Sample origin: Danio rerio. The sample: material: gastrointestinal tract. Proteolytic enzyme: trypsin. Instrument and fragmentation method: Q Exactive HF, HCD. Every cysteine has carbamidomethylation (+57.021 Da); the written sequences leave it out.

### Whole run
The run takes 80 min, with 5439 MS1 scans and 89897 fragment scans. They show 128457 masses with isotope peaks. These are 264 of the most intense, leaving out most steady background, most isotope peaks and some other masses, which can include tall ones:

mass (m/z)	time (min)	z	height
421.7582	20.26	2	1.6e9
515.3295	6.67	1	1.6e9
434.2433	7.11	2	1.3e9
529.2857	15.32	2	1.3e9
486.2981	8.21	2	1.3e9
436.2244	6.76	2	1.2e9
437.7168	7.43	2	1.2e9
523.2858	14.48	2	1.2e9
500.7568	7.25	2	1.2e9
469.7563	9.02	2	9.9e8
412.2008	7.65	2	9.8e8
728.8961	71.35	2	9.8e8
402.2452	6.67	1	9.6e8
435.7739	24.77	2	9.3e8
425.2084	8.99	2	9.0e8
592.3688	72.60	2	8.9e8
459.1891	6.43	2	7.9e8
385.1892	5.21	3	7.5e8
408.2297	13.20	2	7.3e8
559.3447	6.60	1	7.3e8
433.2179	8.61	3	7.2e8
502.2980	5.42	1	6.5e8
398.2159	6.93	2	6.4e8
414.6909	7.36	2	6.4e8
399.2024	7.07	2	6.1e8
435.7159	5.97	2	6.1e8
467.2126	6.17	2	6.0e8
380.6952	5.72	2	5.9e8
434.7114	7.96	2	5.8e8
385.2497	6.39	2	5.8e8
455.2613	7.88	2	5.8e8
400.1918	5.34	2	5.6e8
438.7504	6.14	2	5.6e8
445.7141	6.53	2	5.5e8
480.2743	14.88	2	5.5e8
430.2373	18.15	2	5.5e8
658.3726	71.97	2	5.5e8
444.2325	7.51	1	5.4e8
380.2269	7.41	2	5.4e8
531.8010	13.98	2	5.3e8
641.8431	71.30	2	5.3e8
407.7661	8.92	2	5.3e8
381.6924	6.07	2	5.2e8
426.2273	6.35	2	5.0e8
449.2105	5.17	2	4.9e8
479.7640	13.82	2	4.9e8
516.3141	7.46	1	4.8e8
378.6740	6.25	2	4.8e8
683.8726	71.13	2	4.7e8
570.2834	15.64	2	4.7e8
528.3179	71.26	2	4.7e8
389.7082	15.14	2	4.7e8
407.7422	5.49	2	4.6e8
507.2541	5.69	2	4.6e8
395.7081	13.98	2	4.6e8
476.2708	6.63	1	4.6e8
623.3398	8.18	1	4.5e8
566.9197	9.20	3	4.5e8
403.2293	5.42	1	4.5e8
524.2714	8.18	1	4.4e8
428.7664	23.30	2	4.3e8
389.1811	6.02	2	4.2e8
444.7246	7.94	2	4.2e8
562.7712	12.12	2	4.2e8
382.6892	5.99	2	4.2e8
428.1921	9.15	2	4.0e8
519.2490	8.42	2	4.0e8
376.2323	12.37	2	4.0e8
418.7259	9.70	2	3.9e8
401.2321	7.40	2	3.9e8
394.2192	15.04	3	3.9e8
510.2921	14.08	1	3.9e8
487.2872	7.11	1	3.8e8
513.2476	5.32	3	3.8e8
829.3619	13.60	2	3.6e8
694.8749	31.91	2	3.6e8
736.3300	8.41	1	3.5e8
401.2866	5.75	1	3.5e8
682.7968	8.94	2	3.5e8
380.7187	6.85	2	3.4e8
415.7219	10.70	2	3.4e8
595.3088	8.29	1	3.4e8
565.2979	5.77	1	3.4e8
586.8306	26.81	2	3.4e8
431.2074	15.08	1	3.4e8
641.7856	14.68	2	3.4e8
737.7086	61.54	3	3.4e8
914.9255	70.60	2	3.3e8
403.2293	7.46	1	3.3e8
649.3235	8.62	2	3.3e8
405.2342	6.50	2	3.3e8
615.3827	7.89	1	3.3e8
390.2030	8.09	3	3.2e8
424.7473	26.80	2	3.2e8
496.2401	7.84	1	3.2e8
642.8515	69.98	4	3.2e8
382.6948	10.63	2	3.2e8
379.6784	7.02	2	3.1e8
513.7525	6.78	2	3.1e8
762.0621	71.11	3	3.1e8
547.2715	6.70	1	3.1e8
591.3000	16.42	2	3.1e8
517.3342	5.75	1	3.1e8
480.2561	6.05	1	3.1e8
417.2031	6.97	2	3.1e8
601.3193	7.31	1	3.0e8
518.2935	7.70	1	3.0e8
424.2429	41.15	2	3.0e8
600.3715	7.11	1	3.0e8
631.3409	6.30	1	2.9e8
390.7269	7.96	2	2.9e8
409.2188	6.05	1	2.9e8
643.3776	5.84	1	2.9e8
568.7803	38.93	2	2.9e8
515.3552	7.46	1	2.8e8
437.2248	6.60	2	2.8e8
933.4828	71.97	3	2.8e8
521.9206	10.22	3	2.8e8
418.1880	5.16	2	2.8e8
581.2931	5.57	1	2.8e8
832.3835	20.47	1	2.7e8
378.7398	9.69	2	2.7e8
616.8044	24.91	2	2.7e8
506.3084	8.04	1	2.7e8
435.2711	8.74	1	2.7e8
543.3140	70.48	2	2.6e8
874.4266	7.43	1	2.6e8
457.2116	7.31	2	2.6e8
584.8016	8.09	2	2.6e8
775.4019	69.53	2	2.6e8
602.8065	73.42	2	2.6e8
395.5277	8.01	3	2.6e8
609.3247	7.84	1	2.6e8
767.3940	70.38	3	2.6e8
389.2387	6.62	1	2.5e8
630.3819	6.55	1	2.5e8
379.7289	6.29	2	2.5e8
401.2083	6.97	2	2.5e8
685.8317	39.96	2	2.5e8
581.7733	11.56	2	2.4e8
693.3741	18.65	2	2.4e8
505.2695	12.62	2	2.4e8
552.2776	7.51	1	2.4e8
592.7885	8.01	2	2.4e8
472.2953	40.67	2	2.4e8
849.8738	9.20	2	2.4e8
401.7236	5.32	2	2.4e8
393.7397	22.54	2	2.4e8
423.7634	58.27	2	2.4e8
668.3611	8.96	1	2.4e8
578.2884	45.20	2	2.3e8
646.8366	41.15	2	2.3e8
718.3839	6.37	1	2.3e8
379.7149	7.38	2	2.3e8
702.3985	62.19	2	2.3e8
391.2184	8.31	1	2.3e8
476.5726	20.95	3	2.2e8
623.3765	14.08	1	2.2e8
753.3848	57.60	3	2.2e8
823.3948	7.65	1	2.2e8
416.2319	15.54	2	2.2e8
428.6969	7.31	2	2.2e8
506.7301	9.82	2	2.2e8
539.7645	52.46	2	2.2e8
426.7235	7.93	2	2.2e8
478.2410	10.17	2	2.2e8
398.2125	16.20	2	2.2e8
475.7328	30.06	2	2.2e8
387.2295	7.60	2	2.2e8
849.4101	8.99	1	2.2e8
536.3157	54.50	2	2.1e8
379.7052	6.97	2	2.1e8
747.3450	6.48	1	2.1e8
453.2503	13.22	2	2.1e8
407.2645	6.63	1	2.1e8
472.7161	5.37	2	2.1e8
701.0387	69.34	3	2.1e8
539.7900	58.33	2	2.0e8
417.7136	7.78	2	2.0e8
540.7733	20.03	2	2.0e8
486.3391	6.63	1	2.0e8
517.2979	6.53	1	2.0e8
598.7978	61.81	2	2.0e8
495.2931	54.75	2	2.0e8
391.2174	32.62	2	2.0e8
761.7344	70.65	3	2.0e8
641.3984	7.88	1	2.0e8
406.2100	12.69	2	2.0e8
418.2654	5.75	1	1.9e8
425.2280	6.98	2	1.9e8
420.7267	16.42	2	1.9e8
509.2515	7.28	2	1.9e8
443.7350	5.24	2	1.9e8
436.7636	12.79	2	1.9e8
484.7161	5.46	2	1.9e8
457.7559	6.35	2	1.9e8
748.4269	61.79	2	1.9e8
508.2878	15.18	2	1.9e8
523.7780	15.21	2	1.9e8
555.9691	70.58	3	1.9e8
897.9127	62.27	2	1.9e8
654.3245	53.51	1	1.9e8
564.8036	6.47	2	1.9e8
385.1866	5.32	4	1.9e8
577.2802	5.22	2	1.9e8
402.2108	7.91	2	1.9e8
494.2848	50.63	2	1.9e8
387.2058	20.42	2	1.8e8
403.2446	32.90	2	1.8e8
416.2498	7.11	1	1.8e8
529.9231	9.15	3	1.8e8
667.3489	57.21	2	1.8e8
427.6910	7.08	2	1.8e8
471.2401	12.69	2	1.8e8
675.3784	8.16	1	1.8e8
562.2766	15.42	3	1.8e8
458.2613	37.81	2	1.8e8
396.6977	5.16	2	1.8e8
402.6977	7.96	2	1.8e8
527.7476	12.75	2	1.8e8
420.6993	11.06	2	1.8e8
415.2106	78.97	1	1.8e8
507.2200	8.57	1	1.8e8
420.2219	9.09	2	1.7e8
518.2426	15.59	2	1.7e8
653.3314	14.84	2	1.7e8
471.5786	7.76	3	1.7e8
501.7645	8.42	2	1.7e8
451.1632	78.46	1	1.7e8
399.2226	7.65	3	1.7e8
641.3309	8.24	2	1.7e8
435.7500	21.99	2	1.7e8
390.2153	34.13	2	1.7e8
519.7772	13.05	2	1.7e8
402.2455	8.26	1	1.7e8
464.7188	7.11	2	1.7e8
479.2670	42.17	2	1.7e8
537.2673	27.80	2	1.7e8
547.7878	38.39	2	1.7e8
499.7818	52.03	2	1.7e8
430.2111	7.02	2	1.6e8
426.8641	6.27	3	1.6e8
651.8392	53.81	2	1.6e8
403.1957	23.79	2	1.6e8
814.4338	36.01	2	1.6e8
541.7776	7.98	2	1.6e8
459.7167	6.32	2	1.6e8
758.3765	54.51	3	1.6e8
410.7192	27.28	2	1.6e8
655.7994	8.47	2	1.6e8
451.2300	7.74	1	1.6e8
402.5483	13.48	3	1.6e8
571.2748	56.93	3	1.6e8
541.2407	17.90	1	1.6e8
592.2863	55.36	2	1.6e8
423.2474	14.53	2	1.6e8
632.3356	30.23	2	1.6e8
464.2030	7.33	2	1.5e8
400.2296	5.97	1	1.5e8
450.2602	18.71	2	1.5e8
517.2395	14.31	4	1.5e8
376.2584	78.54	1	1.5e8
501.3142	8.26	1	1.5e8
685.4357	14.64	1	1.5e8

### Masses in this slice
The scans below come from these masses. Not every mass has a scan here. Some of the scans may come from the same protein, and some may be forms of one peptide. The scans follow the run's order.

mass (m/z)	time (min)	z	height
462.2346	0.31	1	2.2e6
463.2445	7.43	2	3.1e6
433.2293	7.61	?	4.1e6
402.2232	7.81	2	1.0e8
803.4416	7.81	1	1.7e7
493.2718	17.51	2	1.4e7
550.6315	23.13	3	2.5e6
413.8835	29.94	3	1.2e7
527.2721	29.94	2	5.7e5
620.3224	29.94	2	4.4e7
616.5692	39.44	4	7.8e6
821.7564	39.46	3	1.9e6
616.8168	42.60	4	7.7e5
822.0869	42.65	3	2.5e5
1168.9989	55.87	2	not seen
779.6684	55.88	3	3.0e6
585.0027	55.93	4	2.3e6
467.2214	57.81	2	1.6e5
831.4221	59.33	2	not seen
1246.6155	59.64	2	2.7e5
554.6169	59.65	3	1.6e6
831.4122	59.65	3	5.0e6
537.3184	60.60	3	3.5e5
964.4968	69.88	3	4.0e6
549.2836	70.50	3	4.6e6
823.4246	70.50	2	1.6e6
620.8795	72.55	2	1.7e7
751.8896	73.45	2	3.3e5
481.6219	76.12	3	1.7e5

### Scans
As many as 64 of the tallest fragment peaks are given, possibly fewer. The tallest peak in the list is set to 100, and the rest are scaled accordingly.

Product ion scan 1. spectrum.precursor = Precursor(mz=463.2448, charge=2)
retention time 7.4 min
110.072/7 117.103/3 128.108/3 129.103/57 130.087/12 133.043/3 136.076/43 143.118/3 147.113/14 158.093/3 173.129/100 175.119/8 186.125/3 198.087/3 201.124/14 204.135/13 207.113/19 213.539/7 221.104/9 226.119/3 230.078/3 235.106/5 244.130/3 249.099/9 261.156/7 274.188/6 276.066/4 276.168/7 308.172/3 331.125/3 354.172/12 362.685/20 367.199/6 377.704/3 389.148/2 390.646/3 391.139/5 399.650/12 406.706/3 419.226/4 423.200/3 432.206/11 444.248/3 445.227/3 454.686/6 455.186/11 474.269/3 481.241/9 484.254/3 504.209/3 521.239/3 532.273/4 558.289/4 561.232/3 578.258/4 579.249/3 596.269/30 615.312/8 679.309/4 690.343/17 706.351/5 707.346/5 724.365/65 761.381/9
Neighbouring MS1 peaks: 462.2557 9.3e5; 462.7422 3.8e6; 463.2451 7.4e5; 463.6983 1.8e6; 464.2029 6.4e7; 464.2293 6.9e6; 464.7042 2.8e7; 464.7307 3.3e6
Interpreted peaks: [(147.113, "y1 +K"), (204.135, "y2 +G"), (367.199, "y3 +Y"), (481.241, "y4 +N"), (596.269, "y5 +D"), (724.365, "y6 +K"), (362.685, "y6^2+"), (419.226, "y7^2+ +I"), (201.124, "b2 +SI"), (444.248, "b4 +KD"), (558.289, "b5 +N"), (129.103, "y1-H2O"), (130.087, "y1-NH3"), (186.125, "y2-H2O"), (578.258, "y5-H2O"), (706.351, "y6-H2O"), (354.172, "y6-NH3^2+"), (173.129, "a2"), (230.078, "DN internal"), (244.130, "KD internal"), (521.239, "KDNY internal"), (136.076, "Imm-Y")]
Possible peptides: {"SIKDNYGK selected as M+1": 0.99}
Protein: Tetraspanin (tspan34a, A0AB40EB62)

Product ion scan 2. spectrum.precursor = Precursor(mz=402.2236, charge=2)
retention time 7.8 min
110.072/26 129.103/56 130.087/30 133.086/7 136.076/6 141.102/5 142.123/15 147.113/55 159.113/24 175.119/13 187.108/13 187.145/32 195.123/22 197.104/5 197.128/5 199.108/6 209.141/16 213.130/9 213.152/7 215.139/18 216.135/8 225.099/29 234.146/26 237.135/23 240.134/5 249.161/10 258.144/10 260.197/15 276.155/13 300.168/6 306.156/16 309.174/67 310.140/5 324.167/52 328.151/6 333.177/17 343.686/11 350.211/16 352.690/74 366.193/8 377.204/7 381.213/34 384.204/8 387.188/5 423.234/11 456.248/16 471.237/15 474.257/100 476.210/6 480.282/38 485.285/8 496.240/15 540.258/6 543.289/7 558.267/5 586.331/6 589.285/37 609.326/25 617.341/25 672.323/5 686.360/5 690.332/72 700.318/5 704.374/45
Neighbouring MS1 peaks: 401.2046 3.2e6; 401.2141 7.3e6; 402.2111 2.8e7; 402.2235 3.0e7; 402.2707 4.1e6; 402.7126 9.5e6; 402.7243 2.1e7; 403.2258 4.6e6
Interpreted peaks: [(147.113, "y1 +K"), (234.146, "y2 +S"), (381.213, "y3 +F"), (480.282, "y4 +V"), (617.341, "y5 +H"), (309.174, "y5^2+"), (704.374, "y6 +S"), (352.690, "y6^2+"), (187.108, "b2 +VS"), (324.167, "b3 +H"), (423.234, "b4 +V"), (129.103, "y1-H2O"), (130.087, "y1-NH3"), (216.135, "y2-H2O"), (300.168, "y5-H2O^2+"), (686.360, "y6-H2O"), (343.686, "y6-H2O^2+"), (306.156, "b3-H2O"), (159.113, "a2"), (197.104, "SH-CO internal"), (209.141, "HV-CO internal"), (225.099, "SH internal"), (237.135, "HV internal"), (384.204, "HVF internal"), (471.237, "SHVF internal"), (110.072, "Imm-H")]
Possible peptides: {"VSHVFSK": 0.99}
Protein: F-box only protein 50 (nccrp1, Q568V3)

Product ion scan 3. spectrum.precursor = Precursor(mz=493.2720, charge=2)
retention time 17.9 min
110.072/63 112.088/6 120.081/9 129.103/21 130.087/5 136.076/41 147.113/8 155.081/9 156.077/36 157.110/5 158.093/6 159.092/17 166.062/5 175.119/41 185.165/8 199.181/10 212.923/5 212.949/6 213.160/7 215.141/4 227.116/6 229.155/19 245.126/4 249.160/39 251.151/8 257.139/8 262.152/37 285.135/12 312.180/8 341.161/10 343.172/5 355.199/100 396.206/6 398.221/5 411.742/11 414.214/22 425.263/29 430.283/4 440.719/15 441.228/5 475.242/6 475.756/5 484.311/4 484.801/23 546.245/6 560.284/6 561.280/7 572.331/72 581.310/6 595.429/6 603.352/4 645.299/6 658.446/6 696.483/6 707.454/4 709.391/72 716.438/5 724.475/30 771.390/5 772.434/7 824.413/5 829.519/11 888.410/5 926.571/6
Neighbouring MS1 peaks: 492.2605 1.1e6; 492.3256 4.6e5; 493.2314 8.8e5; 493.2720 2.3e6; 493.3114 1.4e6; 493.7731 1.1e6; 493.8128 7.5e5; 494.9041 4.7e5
Interpreted peaks: [(175.119, "y1 +R"), (312.180, "y2 +H"), (425.263, "y3 +L"), (572.331, "y4 +F"), (709.391, "y5 +H"), (355.199, "y5^2+"), (411.742, "y6^2+ +I"), (414.214, "b3 +YIH"), (561.280, "b4 +F"), (157.110, "y1-H2O"), (158.093, "y1-NH3"), (396.206, "b3-H2O"), (249.160, "a2"), (251.151, "IH internal"), (257.139, "HF-CO internal"), (285.135, "HF internal"), (398.221, "IHF internal"), (110.072, "Imm-H"), (112.088, "Imm-R-NH3"), (120.081, "Imm-F"), (136.076, "Imm-Y")]
Possible peptides: {"YIHFLHR": 0.99}
Protein: F-box only protein 50 (nccrp1, Q568V3)

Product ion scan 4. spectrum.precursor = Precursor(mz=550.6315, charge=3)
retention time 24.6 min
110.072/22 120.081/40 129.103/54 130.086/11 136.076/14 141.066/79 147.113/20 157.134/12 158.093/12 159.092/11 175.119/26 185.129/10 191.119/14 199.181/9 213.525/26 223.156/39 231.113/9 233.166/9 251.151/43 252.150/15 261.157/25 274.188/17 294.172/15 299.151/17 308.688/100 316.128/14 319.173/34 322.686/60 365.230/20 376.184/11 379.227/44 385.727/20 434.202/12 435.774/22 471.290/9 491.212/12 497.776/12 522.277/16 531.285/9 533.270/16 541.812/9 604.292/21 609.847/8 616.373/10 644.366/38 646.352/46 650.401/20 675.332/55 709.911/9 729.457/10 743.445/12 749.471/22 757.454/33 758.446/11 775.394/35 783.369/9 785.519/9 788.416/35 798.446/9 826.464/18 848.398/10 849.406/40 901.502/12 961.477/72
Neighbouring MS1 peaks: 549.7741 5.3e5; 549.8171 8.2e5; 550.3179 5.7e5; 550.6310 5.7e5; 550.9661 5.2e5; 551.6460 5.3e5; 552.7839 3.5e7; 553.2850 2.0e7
Interpreted peaks: nothing assigned
Possible peptides: unknown

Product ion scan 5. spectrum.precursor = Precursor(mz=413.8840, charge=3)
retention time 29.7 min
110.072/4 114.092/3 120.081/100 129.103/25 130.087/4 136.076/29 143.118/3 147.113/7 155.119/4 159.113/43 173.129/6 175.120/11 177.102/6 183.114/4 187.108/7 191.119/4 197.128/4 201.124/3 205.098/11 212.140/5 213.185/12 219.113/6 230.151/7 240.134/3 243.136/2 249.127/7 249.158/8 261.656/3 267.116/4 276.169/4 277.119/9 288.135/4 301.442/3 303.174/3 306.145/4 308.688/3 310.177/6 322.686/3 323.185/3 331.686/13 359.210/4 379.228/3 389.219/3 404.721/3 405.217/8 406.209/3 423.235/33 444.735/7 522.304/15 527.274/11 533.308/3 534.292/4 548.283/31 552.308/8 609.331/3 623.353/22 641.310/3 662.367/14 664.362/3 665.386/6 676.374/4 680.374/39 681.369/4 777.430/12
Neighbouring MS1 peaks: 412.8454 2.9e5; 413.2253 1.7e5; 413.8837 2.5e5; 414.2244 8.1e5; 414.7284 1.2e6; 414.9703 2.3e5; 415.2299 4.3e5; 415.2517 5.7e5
Interpreted peaks: [(175.120, "y1 +R"), (548.283, "y4 +PFE"), (676.374, "y5 +K"), (777.430, "y6 +T"), (389.219, "y6^2+"), (527.274, "y8^2+ +FE"), (187.108, "b2 +SV"), (444.735, "y7-H2O^2+"), (159.113, "a2"), (120.081, "Imm-F")]
Possible peptides: {"SVFETKPFER": 0.95}
Protein: F-box only protein 50 (nccrp1, Q568V3)

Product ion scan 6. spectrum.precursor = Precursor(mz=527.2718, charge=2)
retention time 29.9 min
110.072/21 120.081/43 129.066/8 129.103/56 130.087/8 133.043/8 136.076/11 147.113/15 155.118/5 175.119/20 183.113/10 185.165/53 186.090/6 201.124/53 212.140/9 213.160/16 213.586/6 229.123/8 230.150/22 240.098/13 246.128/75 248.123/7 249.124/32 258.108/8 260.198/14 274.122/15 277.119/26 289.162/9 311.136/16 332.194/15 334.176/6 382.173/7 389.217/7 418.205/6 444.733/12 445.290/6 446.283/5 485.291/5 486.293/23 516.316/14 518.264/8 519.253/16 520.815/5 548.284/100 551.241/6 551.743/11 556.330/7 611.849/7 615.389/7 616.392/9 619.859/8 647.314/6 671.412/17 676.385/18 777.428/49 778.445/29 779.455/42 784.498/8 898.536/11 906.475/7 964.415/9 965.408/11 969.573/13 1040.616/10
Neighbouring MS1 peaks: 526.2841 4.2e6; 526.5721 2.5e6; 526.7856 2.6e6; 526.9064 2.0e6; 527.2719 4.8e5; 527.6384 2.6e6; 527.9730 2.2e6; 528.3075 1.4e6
Against scan 5, this peptide measures about 186.10 Da lighter. The two peak together, so the shorter may have broken off the longer in the ion source. The peaks in common include scan 5's y1, y4, y5, y6 and y6^2+.
Interpreted peaks: [(175.119, "y1 +R"), (548.284, "y4 +PFE"), (676.385, "y5 +K"), (777.428, "y6 +T"), (389.217, "y6^2+"), (906.475, "y7 +E"), (277.119, "b2 +FE"), (444.733, "y7-H2O^2+"), (249.124, "a2"), (518.264, "parent-H2O^2+"), (120.081, "Imm-F")]
Possible peptides: {"FETKPFER": 0.99}
Protein: F-box only protein 50 (nccrp1, Q568V3)

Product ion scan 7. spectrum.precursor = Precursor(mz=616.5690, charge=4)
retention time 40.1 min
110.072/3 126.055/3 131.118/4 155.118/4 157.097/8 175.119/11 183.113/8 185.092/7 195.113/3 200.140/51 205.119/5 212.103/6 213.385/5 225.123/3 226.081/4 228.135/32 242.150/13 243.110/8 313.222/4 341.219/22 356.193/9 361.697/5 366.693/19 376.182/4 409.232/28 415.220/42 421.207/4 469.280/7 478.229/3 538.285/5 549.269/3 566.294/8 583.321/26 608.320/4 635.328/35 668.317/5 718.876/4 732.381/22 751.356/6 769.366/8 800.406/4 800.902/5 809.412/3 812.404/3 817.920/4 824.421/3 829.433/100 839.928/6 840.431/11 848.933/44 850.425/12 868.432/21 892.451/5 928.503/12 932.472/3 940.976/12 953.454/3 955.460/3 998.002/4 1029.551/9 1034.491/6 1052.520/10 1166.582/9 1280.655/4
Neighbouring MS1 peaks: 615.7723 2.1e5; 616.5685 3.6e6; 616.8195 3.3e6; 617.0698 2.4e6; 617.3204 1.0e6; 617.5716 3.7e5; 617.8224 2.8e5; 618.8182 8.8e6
Interpreted peaks: [(175.119, "y1 +R"), (409.232, "y3 +PH"), (205.119, "y3^2+"), (635.328, "y5 +PE"), (732.381, "y6 +P"), (366.693, "y6^2+"), (829.433, "y7 +P"), (415.220, "y7^2+"), (928.503, "y8 +V"), (1029.551, "y9 +T"), (1280.655, "y11 +NH"), (718.876, "y13^2+ +GV"), (800.406, "y14^2+ +Y"), (848.933, "y15^2+ +P"), (566.294, "y15^3+"), (892.451, "y16^2+ +S"), (940.976, "y17^2+ +P"), (998.002, "y18^2+ +N"), (228.135, "b2 +NL"), (341.219, "b3 +L"), (469.280, "b4 +Q"), (583.321, "b5 +N"), (817.920, "b15^2+"), (812.404, "y7-NH3"), (839.928, "y15-H2O^2+"), (932.472, "y17-NH3^2+"), (1166.582, "b11-NH3"), (809.412, "b15-NH3^2+"), (200.140, "a2"), (313.222, "a3"), (157.097, "GV internal"), (185.092, "PS internal"), (195.113, "PP internal"), (212.103, "NP internal"), (242.150, "LQ internal"), (243.110, "QN internal"), (356.193, "LQN internal"), (421.207, "PPPE internal"), (668.317, "PYGVNH internal"), (110.072, "Imm-H"), (800.902, "y14^2+ isotope"), (840.431, "y15-H2O^2+ isotope")]
Possible peptides: {"NLLQNPSPYGVNHTVPPPEPHR": 0.99}
Protein: F-box only protein 50 (nccrp1, Q568V3)

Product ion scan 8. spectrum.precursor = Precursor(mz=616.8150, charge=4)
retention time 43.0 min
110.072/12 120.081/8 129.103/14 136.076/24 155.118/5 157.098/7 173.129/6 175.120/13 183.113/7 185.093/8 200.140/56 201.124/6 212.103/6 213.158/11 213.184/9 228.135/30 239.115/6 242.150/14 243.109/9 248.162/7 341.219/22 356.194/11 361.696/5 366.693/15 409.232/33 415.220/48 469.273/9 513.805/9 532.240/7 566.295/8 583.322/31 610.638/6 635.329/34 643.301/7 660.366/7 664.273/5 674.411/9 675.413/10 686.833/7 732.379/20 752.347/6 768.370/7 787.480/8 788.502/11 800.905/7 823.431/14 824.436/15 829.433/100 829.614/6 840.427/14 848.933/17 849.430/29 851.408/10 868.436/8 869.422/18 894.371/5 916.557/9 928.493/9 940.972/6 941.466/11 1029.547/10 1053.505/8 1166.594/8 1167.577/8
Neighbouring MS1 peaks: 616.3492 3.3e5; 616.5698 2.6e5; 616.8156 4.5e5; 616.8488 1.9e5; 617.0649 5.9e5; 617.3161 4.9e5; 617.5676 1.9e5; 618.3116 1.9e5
Compared with scan 7, the neutral mass is about 0.98 Da heavier. Recurring here: that scan's y3, y5, y6, y6^2+, y7, y7^2+, y8 and y9. Shifted by that mass, divided by the ion's charge: scan 7's y14^2+ to 800.905, y15^2+ to 849.430, y17^2+ to 941.466.
Interpreted peaks: [(175.120, "y1 +R"), (409.232, "y3 +PH"), (635.329, "y5 +PE"), (732.379, "y6 +P"), (366.693, "y6^2+"), (829.433, "y7 +P"), (415.220, "y7^2+"), (928.493, "y8 +V"), (1029.547, "y9 +T"), (800.905, "y14^2+"), (849.430, "y15^2+ +P"), (941.466, "y17^2+ +PS"), (228.135, "b2 +NL"), (341.219, "b3 +L"), (469.273, "b4 +Q"), (583.322, "b5 +N"), (840.427, "y15-H2O^2+"), (1053.505, "y19-H2O^2+"), (566.295, "b5-NH3"), (200.140, "a2"), (129.103, "GV-CO internal"), (157.098, "GV internal"), (173.129, "TV-CO internal"), (183.113, "TV-H2O internal"), (185.093, "PS internal"), (201.124, "TV internal"), (212.103, "NP internal"), (239.115, "HT internal"), (242.150, "LQ internal"), (243.109, "QN internal"), (356.194, "LQN internal"), (532.240, "PYGVN[Deamidated] internal"), (110.072, "Imm-H"), (136.076, "Imm-Y")]
Possible peptides: {"NLLQNPSPYGVN[Deamidated]HTVPPPEPHR": 0.85}
Protein: F-box only protein 50 (nccrp1, Q568V3)

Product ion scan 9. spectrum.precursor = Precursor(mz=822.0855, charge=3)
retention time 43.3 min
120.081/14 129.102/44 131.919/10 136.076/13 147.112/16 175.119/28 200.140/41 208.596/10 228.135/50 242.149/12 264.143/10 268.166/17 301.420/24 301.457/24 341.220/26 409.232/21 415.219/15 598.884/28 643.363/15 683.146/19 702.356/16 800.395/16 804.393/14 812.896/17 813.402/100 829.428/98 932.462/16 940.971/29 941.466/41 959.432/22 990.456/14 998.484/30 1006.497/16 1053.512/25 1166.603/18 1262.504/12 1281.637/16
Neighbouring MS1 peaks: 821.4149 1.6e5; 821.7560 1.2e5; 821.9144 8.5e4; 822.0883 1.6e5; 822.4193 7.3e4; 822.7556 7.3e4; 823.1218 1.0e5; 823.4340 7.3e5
The same neutral mass as scan 8, at another charge and at about the same time. The peaks in common include that scan's b2, b3, y1, y3, y7, y7^2+ and y17^2+.
Interpreted peaks: [(175.119, "y1 +R"), (409.232, "y3 +PH"), (829.428, "y7"), (415.219, "y7^2+"), (1166.603, "y10 +HTV"), (1281.637, "y11 +N[Deamidated]"), (941.466, "y17^2+"), (998.484, "y18^2+ +N"), (228.135, "b2 +NL"), (341.220, "b3 +L"), (932.462, "y17-H2O^2+"), (1053.512, "y19-H2O^2+"), (200.140, "a2"), (242.149, "LQ internal"), (136.076, "Imm-Y")]
Possible peptides: {"NLLQNPSPYGVN[Deamidated]HTVPPPEPHR": 0.85}
Protein: F-box only protein 50 (nccrp1, Q568V3)

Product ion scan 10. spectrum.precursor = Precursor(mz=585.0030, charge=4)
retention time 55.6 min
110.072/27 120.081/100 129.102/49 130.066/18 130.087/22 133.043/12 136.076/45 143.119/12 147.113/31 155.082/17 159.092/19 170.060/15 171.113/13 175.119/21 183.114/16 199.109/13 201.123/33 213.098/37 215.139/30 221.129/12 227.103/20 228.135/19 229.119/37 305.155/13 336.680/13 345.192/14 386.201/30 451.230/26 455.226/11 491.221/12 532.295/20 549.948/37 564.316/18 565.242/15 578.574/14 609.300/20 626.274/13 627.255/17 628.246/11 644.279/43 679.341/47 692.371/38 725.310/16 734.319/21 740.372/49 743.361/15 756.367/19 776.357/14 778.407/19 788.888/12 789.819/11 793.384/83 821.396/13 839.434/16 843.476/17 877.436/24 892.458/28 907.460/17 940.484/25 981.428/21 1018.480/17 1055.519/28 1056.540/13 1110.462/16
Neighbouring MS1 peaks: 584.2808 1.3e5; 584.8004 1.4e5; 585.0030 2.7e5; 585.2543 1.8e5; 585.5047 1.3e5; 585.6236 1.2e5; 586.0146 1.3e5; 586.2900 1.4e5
Interpreted peaks: [(147.113, "y1 +K"), (821.396, "y6"), (981.428, "y7 +C"), (491.221, "y7^2+"), (1110.462, "y8 +E"), (734.319, "y11^2+ +EDL"), (565.242, "y13^3+ +PE"), (644.279, "b5"), (129.102, "y1-H2O"), (130.087, "y1-NH3"), (725.310, "y11-H2O^2+"), (789.819, "y12-H2O^2+"), (626.274, "b5-H2O"), (627.255, "b5-NH3"), (110.072, "Imm-H"), (133.043, "Imm-C(cam)"), (136.076, "Imm-Y"), (159.092, "Imm-W")]
Possible peptides: {"QHTYNPEEDLECYSHTWK": 0.90}
Protein: F-box only protein 50 (nccrp1, Q568V3)

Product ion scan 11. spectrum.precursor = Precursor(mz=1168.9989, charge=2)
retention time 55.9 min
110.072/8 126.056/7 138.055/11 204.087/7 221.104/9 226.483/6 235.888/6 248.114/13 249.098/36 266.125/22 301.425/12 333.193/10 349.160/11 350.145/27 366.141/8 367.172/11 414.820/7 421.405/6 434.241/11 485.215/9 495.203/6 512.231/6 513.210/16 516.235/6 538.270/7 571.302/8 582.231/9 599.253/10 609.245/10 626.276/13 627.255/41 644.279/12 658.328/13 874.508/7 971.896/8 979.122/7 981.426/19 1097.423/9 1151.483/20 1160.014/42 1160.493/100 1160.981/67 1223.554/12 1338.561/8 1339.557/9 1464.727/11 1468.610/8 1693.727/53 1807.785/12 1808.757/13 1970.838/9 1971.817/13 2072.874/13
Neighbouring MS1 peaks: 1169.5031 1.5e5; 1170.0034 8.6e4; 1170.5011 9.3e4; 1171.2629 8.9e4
Interpreted peaks: [(333.193, "y2 +WK"), (434.241, "y3 +T"), (571.302, "y4 +H"), (658.328, "y5 +S"), (981.426, "y7 +CY"), (1223.554, "y9 +LE"), (1693.727, "y13"), (1807.785, "y14 +N"), (1970.838, "y15 +Y"), (266.125, "b2 +QH"), (367.172, "b3 +T"), (644.279, "b5 +YN"), (248.114, "b2-H2O"), (249.098, "b2-NH3"), (349.160, "b3-H2O"), (350.145, "b3-NH3"), (512.231, "b4-H2O"), (513.210, "b4-NH3"), (626.276, "b5-H2O"), (627.255, "b5-NH3"), (1097.423, "b9-NH3"), (1339.557, "b11-NH3"), (1160.493, "parent-NH3^2+"), (110.072, "Imm-H")]
Possible peptides: {"QHTYNPEEDLECYSHTWK": 0.99}
Protein: F-box only protein 50 (nccrp1, Q568V3)

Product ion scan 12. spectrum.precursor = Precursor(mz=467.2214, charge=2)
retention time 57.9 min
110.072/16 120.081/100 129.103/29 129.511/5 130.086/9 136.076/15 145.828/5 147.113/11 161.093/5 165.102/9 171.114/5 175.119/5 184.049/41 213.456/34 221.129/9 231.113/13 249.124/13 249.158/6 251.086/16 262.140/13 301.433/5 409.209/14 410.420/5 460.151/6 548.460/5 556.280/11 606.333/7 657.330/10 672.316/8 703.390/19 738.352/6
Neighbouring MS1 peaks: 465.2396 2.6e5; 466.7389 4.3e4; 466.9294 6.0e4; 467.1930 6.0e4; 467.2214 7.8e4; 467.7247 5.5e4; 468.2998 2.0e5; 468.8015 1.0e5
Interpreted peaks: [(147.113, "y1 +K"), (262.140, "y2 +D"), (409.209, "y3 +F"), (556.280, "y4 +F"), (657.330, "y5 +T"), (672.316, "b5"), (129.103, "y1-H2O"), (130.086, "y1-NH3"), (249.124, "a2"), (120.081, "Imm-F")]
Possible peptides: {"EFTFFDK": 0.99}
Protein: Paired amphipathic helix protein Sin3b (sin3b, Q1LYM8)

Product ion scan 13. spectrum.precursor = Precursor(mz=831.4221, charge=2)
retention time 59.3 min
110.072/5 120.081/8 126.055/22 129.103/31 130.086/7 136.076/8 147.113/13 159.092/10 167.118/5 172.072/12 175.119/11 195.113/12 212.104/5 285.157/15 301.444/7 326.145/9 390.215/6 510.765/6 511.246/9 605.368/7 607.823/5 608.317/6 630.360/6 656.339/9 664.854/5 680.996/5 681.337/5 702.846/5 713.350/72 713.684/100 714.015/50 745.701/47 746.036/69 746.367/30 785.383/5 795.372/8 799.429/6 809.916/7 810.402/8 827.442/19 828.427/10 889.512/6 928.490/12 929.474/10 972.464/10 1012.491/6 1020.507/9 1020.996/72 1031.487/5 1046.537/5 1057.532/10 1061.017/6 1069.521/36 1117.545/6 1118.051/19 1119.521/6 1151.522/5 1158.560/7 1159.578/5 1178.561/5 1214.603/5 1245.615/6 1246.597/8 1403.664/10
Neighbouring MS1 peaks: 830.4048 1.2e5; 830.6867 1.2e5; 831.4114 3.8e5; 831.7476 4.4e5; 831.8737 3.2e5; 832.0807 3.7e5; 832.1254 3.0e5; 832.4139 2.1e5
Interpreted peaks: [(147.113, "y1 +K"), (656.339, "y5"), (785.383, "y6 +E"), (1031.487, "y8 +M[Oxidation]V"), (1178.561, "y9 +F"), (129.103, "y1-H2O"), (130.086, "y1-NH3"), (120.081, "Imm-F")]
Possible peptides: {"LKNQFM[Oxidation]VEFFNTK": 0.90}
Protein: F-box only protein 50 (nccrp1, Q568V3)

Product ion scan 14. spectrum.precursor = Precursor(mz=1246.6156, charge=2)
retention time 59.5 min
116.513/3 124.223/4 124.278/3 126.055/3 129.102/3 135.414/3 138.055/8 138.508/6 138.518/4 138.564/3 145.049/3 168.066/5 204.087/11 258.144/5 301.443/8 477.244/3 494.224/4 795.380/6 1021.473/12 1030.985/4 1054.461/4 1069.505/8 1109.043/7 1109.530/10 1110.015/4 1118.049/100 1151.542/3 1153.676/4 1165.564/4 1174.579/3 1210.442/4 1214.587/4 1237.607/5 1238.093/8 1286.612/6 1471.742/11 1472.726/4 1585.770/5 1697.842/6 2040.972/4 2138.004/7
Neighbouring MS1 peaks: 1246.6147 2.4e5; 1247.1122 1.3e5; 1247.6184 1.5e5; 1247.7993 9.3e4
Interpreted peaks: [(477.244, "y4"), (795.380, "y7 +GNF"), (1021.473, "y9 +PE"), (1585.770, "y14"), (2040.972, "y18"), (2138.004, "y19 +P"), (1069.505, "y19^2+"), (1118.049, "y20^2+ +P"), (1174.579, "y21^2+ +I"), (258.144, "b3 +SGI"), (1471.742, "b14"), (1697.842, "b16 +PE"), (129.102, "y1-H2O"), (1109.043, "y20-H2O^2+"), (1109.530, "y20-NH3^2+"), (1165.564, "y21-H2O^2+"), (1237.607, "parent-H2O^2+"), (1238.093, "parent-NH3^2+"), (494.224, "PPPSD internal")]
Possible peptides: {"SGIPPPSDRPPQLEPEGNFSGWK": 0.90}
Protein: F-box only protein 50 (nccrp1, Q568V3)

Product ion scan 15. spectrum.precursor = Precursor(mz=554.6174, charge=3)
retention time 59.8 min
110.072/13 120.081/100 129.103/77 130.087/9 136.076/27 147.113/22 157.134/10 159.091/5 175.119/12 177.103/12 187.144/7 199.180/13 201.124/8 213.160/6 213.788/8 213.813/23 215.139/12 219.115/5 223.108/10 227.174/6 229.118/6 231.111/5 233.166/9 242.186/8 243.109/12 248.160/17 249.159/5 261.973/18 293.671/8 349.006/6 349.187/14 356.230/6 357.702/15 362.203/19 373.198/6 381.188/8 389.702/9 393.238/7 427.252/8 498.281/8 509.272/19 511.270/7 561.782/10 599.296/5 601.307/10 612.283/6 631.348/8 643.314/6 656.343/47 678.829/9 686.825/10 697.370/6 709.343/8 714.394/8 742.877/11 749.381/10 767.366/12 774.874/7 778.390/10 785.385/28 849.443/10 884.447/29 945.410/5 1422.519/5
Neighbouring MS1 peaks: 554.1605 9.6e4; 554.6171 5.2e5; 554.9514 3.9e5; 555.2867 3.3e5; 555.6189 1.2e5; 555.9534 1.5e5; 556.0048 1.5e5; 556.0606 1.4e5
Same neutral mass as scan 13, at another charge. Recurring here: that scan's y1, y5 and y6.
Interpreted peaks: [(147.113, "y1 +K"), (248.160, "y2 +T"), (362.203, "y3 +N"), (509.272, "y4 +F"), (656.343, "y5 +F"), (785.385, "y6 +E"), (884.447, "y7 +V"), (774.874, "y12^2+"), (242.186, "b2 +LK"), (356.230, "b3 +N"), (631.348, "b5 +QF"), (778.390, "b6 +M[Oxidation]"), (389.702, "b6^2+"), (129.103, "y1-H2O"), (130.087, "y1-NH3"), (767.366, "y6-H2O"), (742.877, "y12-CH4SO^2+"), (714.394, "b6-CH4SO"), (381.188, "b6-NH3^2+"), (201.124, "VE-CO internal"), (229.118, "VE internal"), (243.109, "NQ internal"), (120.081, "Imm-F")]
Possible peptides: {"LKNQFM[Oxidation]VEFFNTK": 0.99}
Protein: F-box only protein 50 (nccrp1, Q568V3)

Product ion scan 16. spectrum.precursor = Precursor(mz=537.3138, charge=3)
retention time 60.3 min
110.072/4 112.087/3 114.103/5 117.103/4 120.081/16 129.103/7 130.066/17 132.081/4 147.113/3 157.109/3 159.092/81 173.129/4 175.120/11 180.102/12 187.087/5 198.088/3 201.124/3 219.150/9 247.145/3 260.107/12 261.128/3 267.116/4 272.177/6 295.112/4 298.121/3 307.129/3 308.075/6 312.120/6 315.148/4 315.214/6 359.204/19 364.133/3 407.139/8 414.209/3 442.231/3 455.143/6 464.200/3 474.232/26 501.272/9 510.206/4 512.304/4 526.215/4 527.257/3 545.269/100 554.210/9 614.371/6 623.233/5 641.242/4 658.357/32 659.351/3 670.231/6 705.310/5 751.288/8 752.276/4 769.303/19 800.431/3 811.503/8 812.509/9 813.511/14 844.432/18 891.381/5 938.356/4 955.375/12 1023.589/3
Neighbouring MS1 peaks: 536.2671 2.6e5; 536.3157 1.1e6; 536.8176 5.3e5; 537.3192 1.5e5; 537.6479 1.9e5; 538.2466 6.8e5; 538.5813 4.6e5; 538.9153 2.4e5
Interpreted peaks: nothing assigned
Possible peptides: unassigned

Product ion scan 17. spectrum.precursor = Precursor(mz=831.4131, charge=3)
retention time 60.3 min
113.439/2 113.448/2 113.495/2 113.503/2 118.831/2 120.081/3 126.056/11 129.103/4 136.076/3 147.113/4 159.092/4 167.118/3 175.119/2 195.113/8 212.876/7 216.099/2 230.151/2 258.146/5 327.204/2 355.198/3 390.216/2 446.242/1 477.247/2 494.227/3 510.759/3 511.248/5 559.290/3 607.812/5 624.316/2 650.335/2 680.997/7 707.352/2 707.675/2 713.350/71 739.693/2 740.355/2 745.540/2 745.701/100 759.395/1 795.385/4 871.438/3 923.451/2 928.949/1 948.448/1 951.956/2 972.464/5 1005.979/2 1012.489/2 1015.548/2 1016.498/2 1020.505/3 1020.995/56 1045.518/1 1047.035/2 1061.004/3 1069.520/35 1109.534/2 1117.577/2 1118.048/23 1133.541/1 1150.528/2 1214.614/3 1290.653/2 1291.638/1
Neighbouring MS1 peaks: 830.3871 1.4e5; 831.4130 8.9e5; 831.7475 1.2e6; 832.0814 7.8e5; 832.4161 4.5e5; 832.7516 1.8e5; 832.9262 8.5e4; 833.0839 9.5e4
Same neutral mass as scan 14, at another charge. Recurring here: scan 14's b3, y4, y7, y19^2+ and y20^2+.
Interpreted peaks: [(147.113, "y1 +K"), (390.216, "y3 +GW"), (477.247, "y4 +S"), (624.316, "y5 +F"), (795.385, "y7 +GN"), (1150.528, "y10 +EPE"), (871.438, "y15^2+"), (928.949, "y16^2+ +D"), (972.464, "y17^2+ +S"), (1020.995, "y18^2+ +P"), (1069.520, "y19^2+ +P"), (1118.048, "y20^2+ +P"), (745.701, "y20^3+"), (258.146, "b3 +SGI"), (355.198, "b4 +P"), (129.103, "y1-H2O"), (1012.489, "y18-NH3^2+"), (1061.004, "y19-NH3^2+"), (1109.534, "y20-NH3^2+"), (230.151, "a3"), (327.204, "a4"), (494.227, "PPPSD internal"), (120.081, "Imm-F"), (159.092, "Imm-W")]
Possible peptides: {"SGIPPPSDRPPQLEPEGNFSGWK": 0.99}
Protein: F-box only protein 50 (nccrp1, Q568V3)

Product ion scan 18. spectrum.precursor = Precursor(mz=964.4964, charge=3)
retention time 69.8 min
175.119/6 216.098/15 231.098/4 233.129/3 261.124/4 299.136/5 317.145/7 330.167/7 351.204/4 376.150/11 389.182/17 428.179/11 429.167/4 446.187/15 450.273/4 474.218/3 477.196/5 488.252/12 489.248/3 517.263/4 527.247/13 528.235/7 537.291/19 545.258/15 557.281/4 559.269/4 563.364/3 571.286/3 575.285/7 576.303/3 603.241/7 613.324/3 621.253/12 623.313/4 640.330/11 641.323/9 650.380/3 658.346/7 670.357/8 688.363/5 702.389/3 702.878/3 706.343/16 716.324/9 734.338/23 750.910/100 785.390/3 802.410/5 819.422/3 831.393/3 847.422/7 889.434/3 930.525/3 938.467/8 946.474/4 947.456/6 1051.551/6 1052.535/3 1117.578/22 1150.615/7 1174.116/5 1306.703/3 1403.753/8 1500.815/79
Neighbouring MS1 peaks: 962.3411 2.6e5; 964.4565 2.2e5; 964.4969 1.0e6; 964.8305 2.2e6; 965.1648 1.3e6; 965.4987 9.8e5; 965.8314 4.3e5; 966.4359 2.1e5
Interpreted peaks: [(175.119, "y1 +R"), (537.291, "y4 +PQH"), (650.380, "y5 +L"), (938.467, "y7 +CQ"), (1051.551, "y8 +I"), (1150.615, "y9 +V"), (1306.703, "y11 +GV"), (1403.753, "y12 +P"), (702.389, "y12^2+"), (1500.815, "y13 +P"), (750.910, "y13^2+"), (1117.578, "y20^2+"), (1174.116, "y21^2+ +L"), (216.098, "b2 +TN"), (317.145, "b3 +T"), (446.187, "b4 +E"), (545.258, "b5 +V"), (658.346, "b6 +L"), (299.136, "b3-H2O"), (428.179, "b4-H2O"), (429.167, "b4-NH3"), (527.247, "b5-H2O"), (528.235, "b5-NH3"), (640.330, "b6-H2O"), (641.323, "b6-NH3"), (517.263, "a5"), (231.098, "TE internal"), (233.129, "PY-CO internal"), (261.124, "PY internal"), (330.167, "TEV internal"), (351.204, "PPGV internal"), (376.150, "PYD internal"), (450.273, "PPGVV internal"), (477.196, "PYDT internal"), (621.253, "PYDTSG internal")]
Possible peptides: {"TNTEVLPYDTSGIPPGVVICQLPQHR": 0.99}
Protein: F-box only protein 50 (nccrp1, Q568V3)

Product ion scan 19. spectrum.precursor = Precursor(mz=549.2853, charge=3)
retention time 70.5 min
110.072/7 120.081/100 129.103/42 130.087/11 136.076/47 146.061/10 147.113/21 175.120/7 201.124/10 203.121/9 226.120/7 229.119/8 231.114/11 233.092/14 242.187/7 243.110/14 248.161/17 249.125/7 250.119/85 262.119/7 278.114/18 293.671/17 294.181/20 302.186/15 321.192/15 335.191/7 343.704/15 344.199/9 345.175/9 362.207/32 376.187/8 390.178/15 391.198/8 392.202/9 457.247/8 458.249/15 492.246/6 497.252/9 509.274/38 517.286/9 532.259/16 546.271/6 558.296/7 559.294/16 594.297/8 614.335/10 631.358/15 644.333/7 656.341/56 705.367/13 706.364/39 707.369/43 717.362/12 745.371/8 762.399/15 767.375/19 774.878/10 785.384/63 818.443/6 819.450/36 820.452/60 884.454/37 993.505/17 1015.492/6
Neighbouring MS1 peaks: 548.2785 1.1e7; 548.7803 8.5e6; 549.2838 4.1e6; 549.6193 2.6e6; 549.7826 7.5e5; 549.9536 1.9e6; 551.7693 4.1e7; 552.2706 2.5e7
Compared with scan 13, this peptide measures about 16.00 Da lighter. The peaks in common include that scan's y1, y5 and y6. Moved by the same mass: scan 13's y8 to 1015.492.
Interpreted peaks: [(147.113, "y1 +K"), (248.161, "y2 +T"), (362.207, "y3 +N"), (509.274, "y4 +F"), (656.341, "y5 +F"), (785.384, "y6 +E"), (884.454, "y7 +V"), (1015.492, "y8 +M"), (242.187, "b2 +LK"), (631.358, "b5 +NQF"), (762.399, "b6 +M"), (129.103, "y1-H2O"), (130.087, "y1-NH3"), (345.175, "y3-NH3"), (492.246, "y4-NH3"), (767.375, "y6-H2O"), (614.335, "b5-NH3"), (745.371, "b6-NH3"), (376.187, "VEF internal"), (390.178, "NQF internal"), (120.081, "Imm-F")]
Possible peptides: {"LKNQFMVEFFNTK": 0.99}
Protein: F-box only protein 50 (nccrp1, Q568V3)
Probable co-eluting peptide: NYLFTYFK [z=2] - b2 278.114, y2 294.181, b3 391.198, y3 457.247, y4 558.296, y5 705.367, y6 818.443

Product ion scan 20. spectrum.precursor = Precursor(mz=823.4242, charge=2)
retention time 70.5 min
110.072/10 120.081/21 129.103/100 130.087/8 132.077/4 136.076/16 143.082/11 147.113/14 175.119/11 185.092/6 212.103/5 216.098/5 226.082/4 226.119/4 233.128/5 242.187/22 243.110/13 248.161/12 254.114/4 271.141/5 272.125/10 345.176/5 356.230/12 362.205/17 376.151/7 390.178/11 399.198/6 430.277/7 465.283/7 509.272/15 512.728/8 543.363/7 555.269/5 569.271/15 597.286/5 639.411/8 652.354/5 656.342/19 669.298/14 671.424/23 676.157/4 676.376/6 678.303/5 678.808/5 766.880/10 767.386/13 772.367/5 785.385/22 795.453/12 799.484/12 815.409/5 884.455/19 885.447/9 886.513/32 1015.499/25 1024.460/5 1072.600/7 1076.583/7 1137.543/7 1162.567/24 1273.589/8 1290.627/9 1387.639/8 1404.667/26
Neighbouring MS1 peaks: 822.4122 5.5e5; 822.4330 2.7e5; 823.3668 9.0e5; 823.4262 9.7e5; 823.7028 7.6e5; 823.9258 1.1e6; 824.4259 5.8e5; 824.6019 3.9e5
The same neutral mass as scan 19, in a different charge state and at about the same time. Shared peaks include that scan's y1, y2, y3, y4, y5, y6, y7 and y8.
Interpreted peaks: [(147.113, "y1 +K"), (248.161, "y2 +T"), (362.205, "y3 +N"), (509.272, "y4 +F"), (656.342, "y5 +F"), (785.385, "y6 +E"), (884.455, "y7 +V"), (1015.499, "y8 +M"), (1162.567, "y9 +F"), (1290.627, "y10 +Q"), (1404.667, "y11 +N"), (766.880, "y12^2+ +K"), (242.187, "b2 +LK"), (356.230, "b3 +N"), (129.103, "y1-H2O"), (130.087, "y1-NH3"), (345.176, "y3-NH3"), (1273.589, "y10-NH3"), (1387.639, "y11-NH3"), (390.178, "NQF internal"), (120.081, "Imm-F"), (767.386, "y12^2+ isotope")]
Possible peptides: {"LKNQFMVEFFNTK": 0.99}
Protein: F-box only protein 50 (nccrp1, Q568V3)

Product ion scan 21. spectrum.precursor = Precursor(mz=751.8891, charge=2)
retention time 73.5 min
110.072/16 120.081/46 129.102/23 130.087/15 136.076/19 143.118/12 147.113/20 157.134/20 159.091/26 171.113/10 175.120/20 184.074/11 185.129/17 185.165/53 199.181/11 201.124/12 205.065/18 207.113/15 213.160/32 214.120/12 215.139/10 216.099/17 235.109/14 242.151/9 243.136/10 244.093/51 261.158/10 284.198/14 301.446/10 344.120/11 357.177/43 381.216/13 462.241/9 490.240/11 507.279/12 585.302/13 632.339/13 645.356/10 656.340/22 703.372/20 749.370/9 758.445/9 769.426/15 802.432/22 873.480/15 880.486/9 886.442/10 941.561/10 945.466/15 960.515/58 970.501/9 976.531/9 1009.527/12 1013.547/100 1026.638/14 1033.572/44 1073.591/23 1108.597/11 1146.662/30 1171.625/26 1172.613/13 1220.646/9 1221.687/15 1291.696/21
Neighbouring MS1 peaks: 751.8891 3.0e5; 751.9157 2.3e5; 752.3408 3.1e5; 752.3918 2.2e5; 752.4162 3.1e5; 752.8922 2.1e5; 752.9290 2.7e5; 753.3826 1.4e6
Interpreted peaks: [(147.113, "y1 +K"), (381.216, "y3 +FS"), (585.302, "y5 +GF"), (656.340, "y6 +A"), (769.426, "y7 +L"), (1013.547, "y9 +PF"), (507.279, "y9^2+"), (1171.625, "y11 +GT"), (185.129, "b2 +AL"), (490.240, "b5 +M[Oxidation]GT"), (129.102, "y1-H2O"), (130.087, "y1-NH3"), (157.134, "a2"), (462.241, "a5"), (242.151, "LAG internal"), (120.081, "Imm-F")]
Possible peptides: {"ALM[Oxidation]GTPFLAGFFSK": 0.99}
Protein: NADH-ubiquinone oxidoreductase chain 5 (mt-nd5, Q9MIY0)

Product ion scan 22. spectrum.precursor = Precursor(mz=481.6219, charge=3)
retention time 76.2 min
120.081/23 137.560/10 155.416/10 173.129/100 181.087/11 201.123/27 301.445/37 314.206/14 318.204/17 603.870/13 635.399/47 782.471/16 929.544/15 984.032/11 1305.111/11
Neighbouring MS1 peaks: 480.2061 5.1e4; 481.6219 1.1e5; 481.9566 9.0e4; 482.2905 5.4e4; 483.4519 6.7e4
Interpreted peaks: [(635.399, "y5"), (318.204, "y5^2+"), (782.471, "y6 +F"), (929.544, "y7 +F"), (201.123, "b2 +SI"), (173.129, "a2"), (314.206, "ISL internal"), (120.081, "Imm-F")]
Possible peptides: {"SISLIFFPILHR": 0.90}
Protein: NADH-ubiquinone oxidoreductase chain 5 (mt-nd5, Q9MIY0)

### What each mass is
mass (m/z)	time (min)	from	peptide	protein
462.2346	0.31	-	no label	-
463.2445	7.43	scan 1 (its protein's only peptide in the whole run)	SIKDNYGK selected as M+1	tspan34a (rests on one peptide)
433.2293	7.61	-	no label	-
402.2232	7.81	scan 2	VSHVFSK	nccrp1
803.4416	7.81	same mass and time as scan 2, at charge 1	VSHVFSK	nccrp1
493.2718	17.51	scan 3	YIHFLHR	nccrp1
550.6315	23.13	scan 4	no label	-
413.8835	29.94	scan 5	SVFETKPFER	nccrp1
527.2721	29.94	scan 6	FETKPFER	nccrp1
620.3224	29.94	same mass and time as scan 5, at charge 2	SVFETKPFER	nccrp1
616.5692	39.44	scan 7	NLLQNPSPYGVNHTVPPPEPHR	nccrp1
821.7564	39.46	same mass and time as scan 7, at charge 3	NLLQNPSPYGVNHTVPPPEPHR	nccrp1
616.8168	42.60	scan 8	NLLQNPSPYGVN[Deamidated]HTVPPPEPHR	nccrp1
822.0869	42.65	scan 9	NLLQNPSPYGVN[Deamidated]HTVPPPEPHR	nccrp1
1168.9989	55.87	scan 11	QHTYNPEEDLECYSHTWK	nccrp1
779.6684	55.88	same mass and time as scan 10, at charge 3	QHTYNPEEDLECYSHTWK	nccrp1
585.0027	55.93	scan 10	QHTYNPEEDLECYSHTWK	nccrp1
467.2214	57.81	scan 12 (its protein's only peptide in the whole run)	EFTFFDK	sin3b (rests on one peptide)
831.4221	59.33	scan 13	LKNQFM[Oxidation]VEFFNTK	nccrp1
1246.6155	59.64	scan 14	SGIPPPSDRPPQLEPEGNFSGWK	nccrp1
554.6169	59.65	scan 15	LKNQFM[Oxidation]VEFFNTK	nccrp1
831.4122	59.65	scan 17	SGIPPPSDRPPQLEPEGNFSGWK	nccrp1
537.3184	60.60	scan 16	no label	-
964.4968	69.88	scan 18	TNTEVLPYDTSGIPPGVVICQLPQHR	nccrp1
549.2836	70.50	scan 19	LKNQFMVEFFNTK	nccrp1
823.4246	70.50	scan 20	LKNQFMVEFFNTK	nccrp1
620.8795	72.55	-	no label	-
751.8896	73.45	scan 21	ALM[Oxidation]GTPFLAGFFSK	mt-nd5
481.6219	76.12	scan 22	SISLIFFPILHR	mt-nd5

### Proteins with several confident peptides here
- Scans 2, 3, 5, 6, 7, 8, 9, 10, 11, 13, 14, 15, 17, 18, 19 and 20: 9 peptides of F-box only protein 50 (nccrp1, Q568V3). These scans cover residues 30-110, 170-187, 189-195 and 202-221 of its 237 residues.
- Scans 21 and 22: 2 peptides of NADH-ubiquinone oxidoreductase chain 5 (mt-nd5, Q9MIY0). These scans cover residues 380-393 and 524-535 of its 606 residues.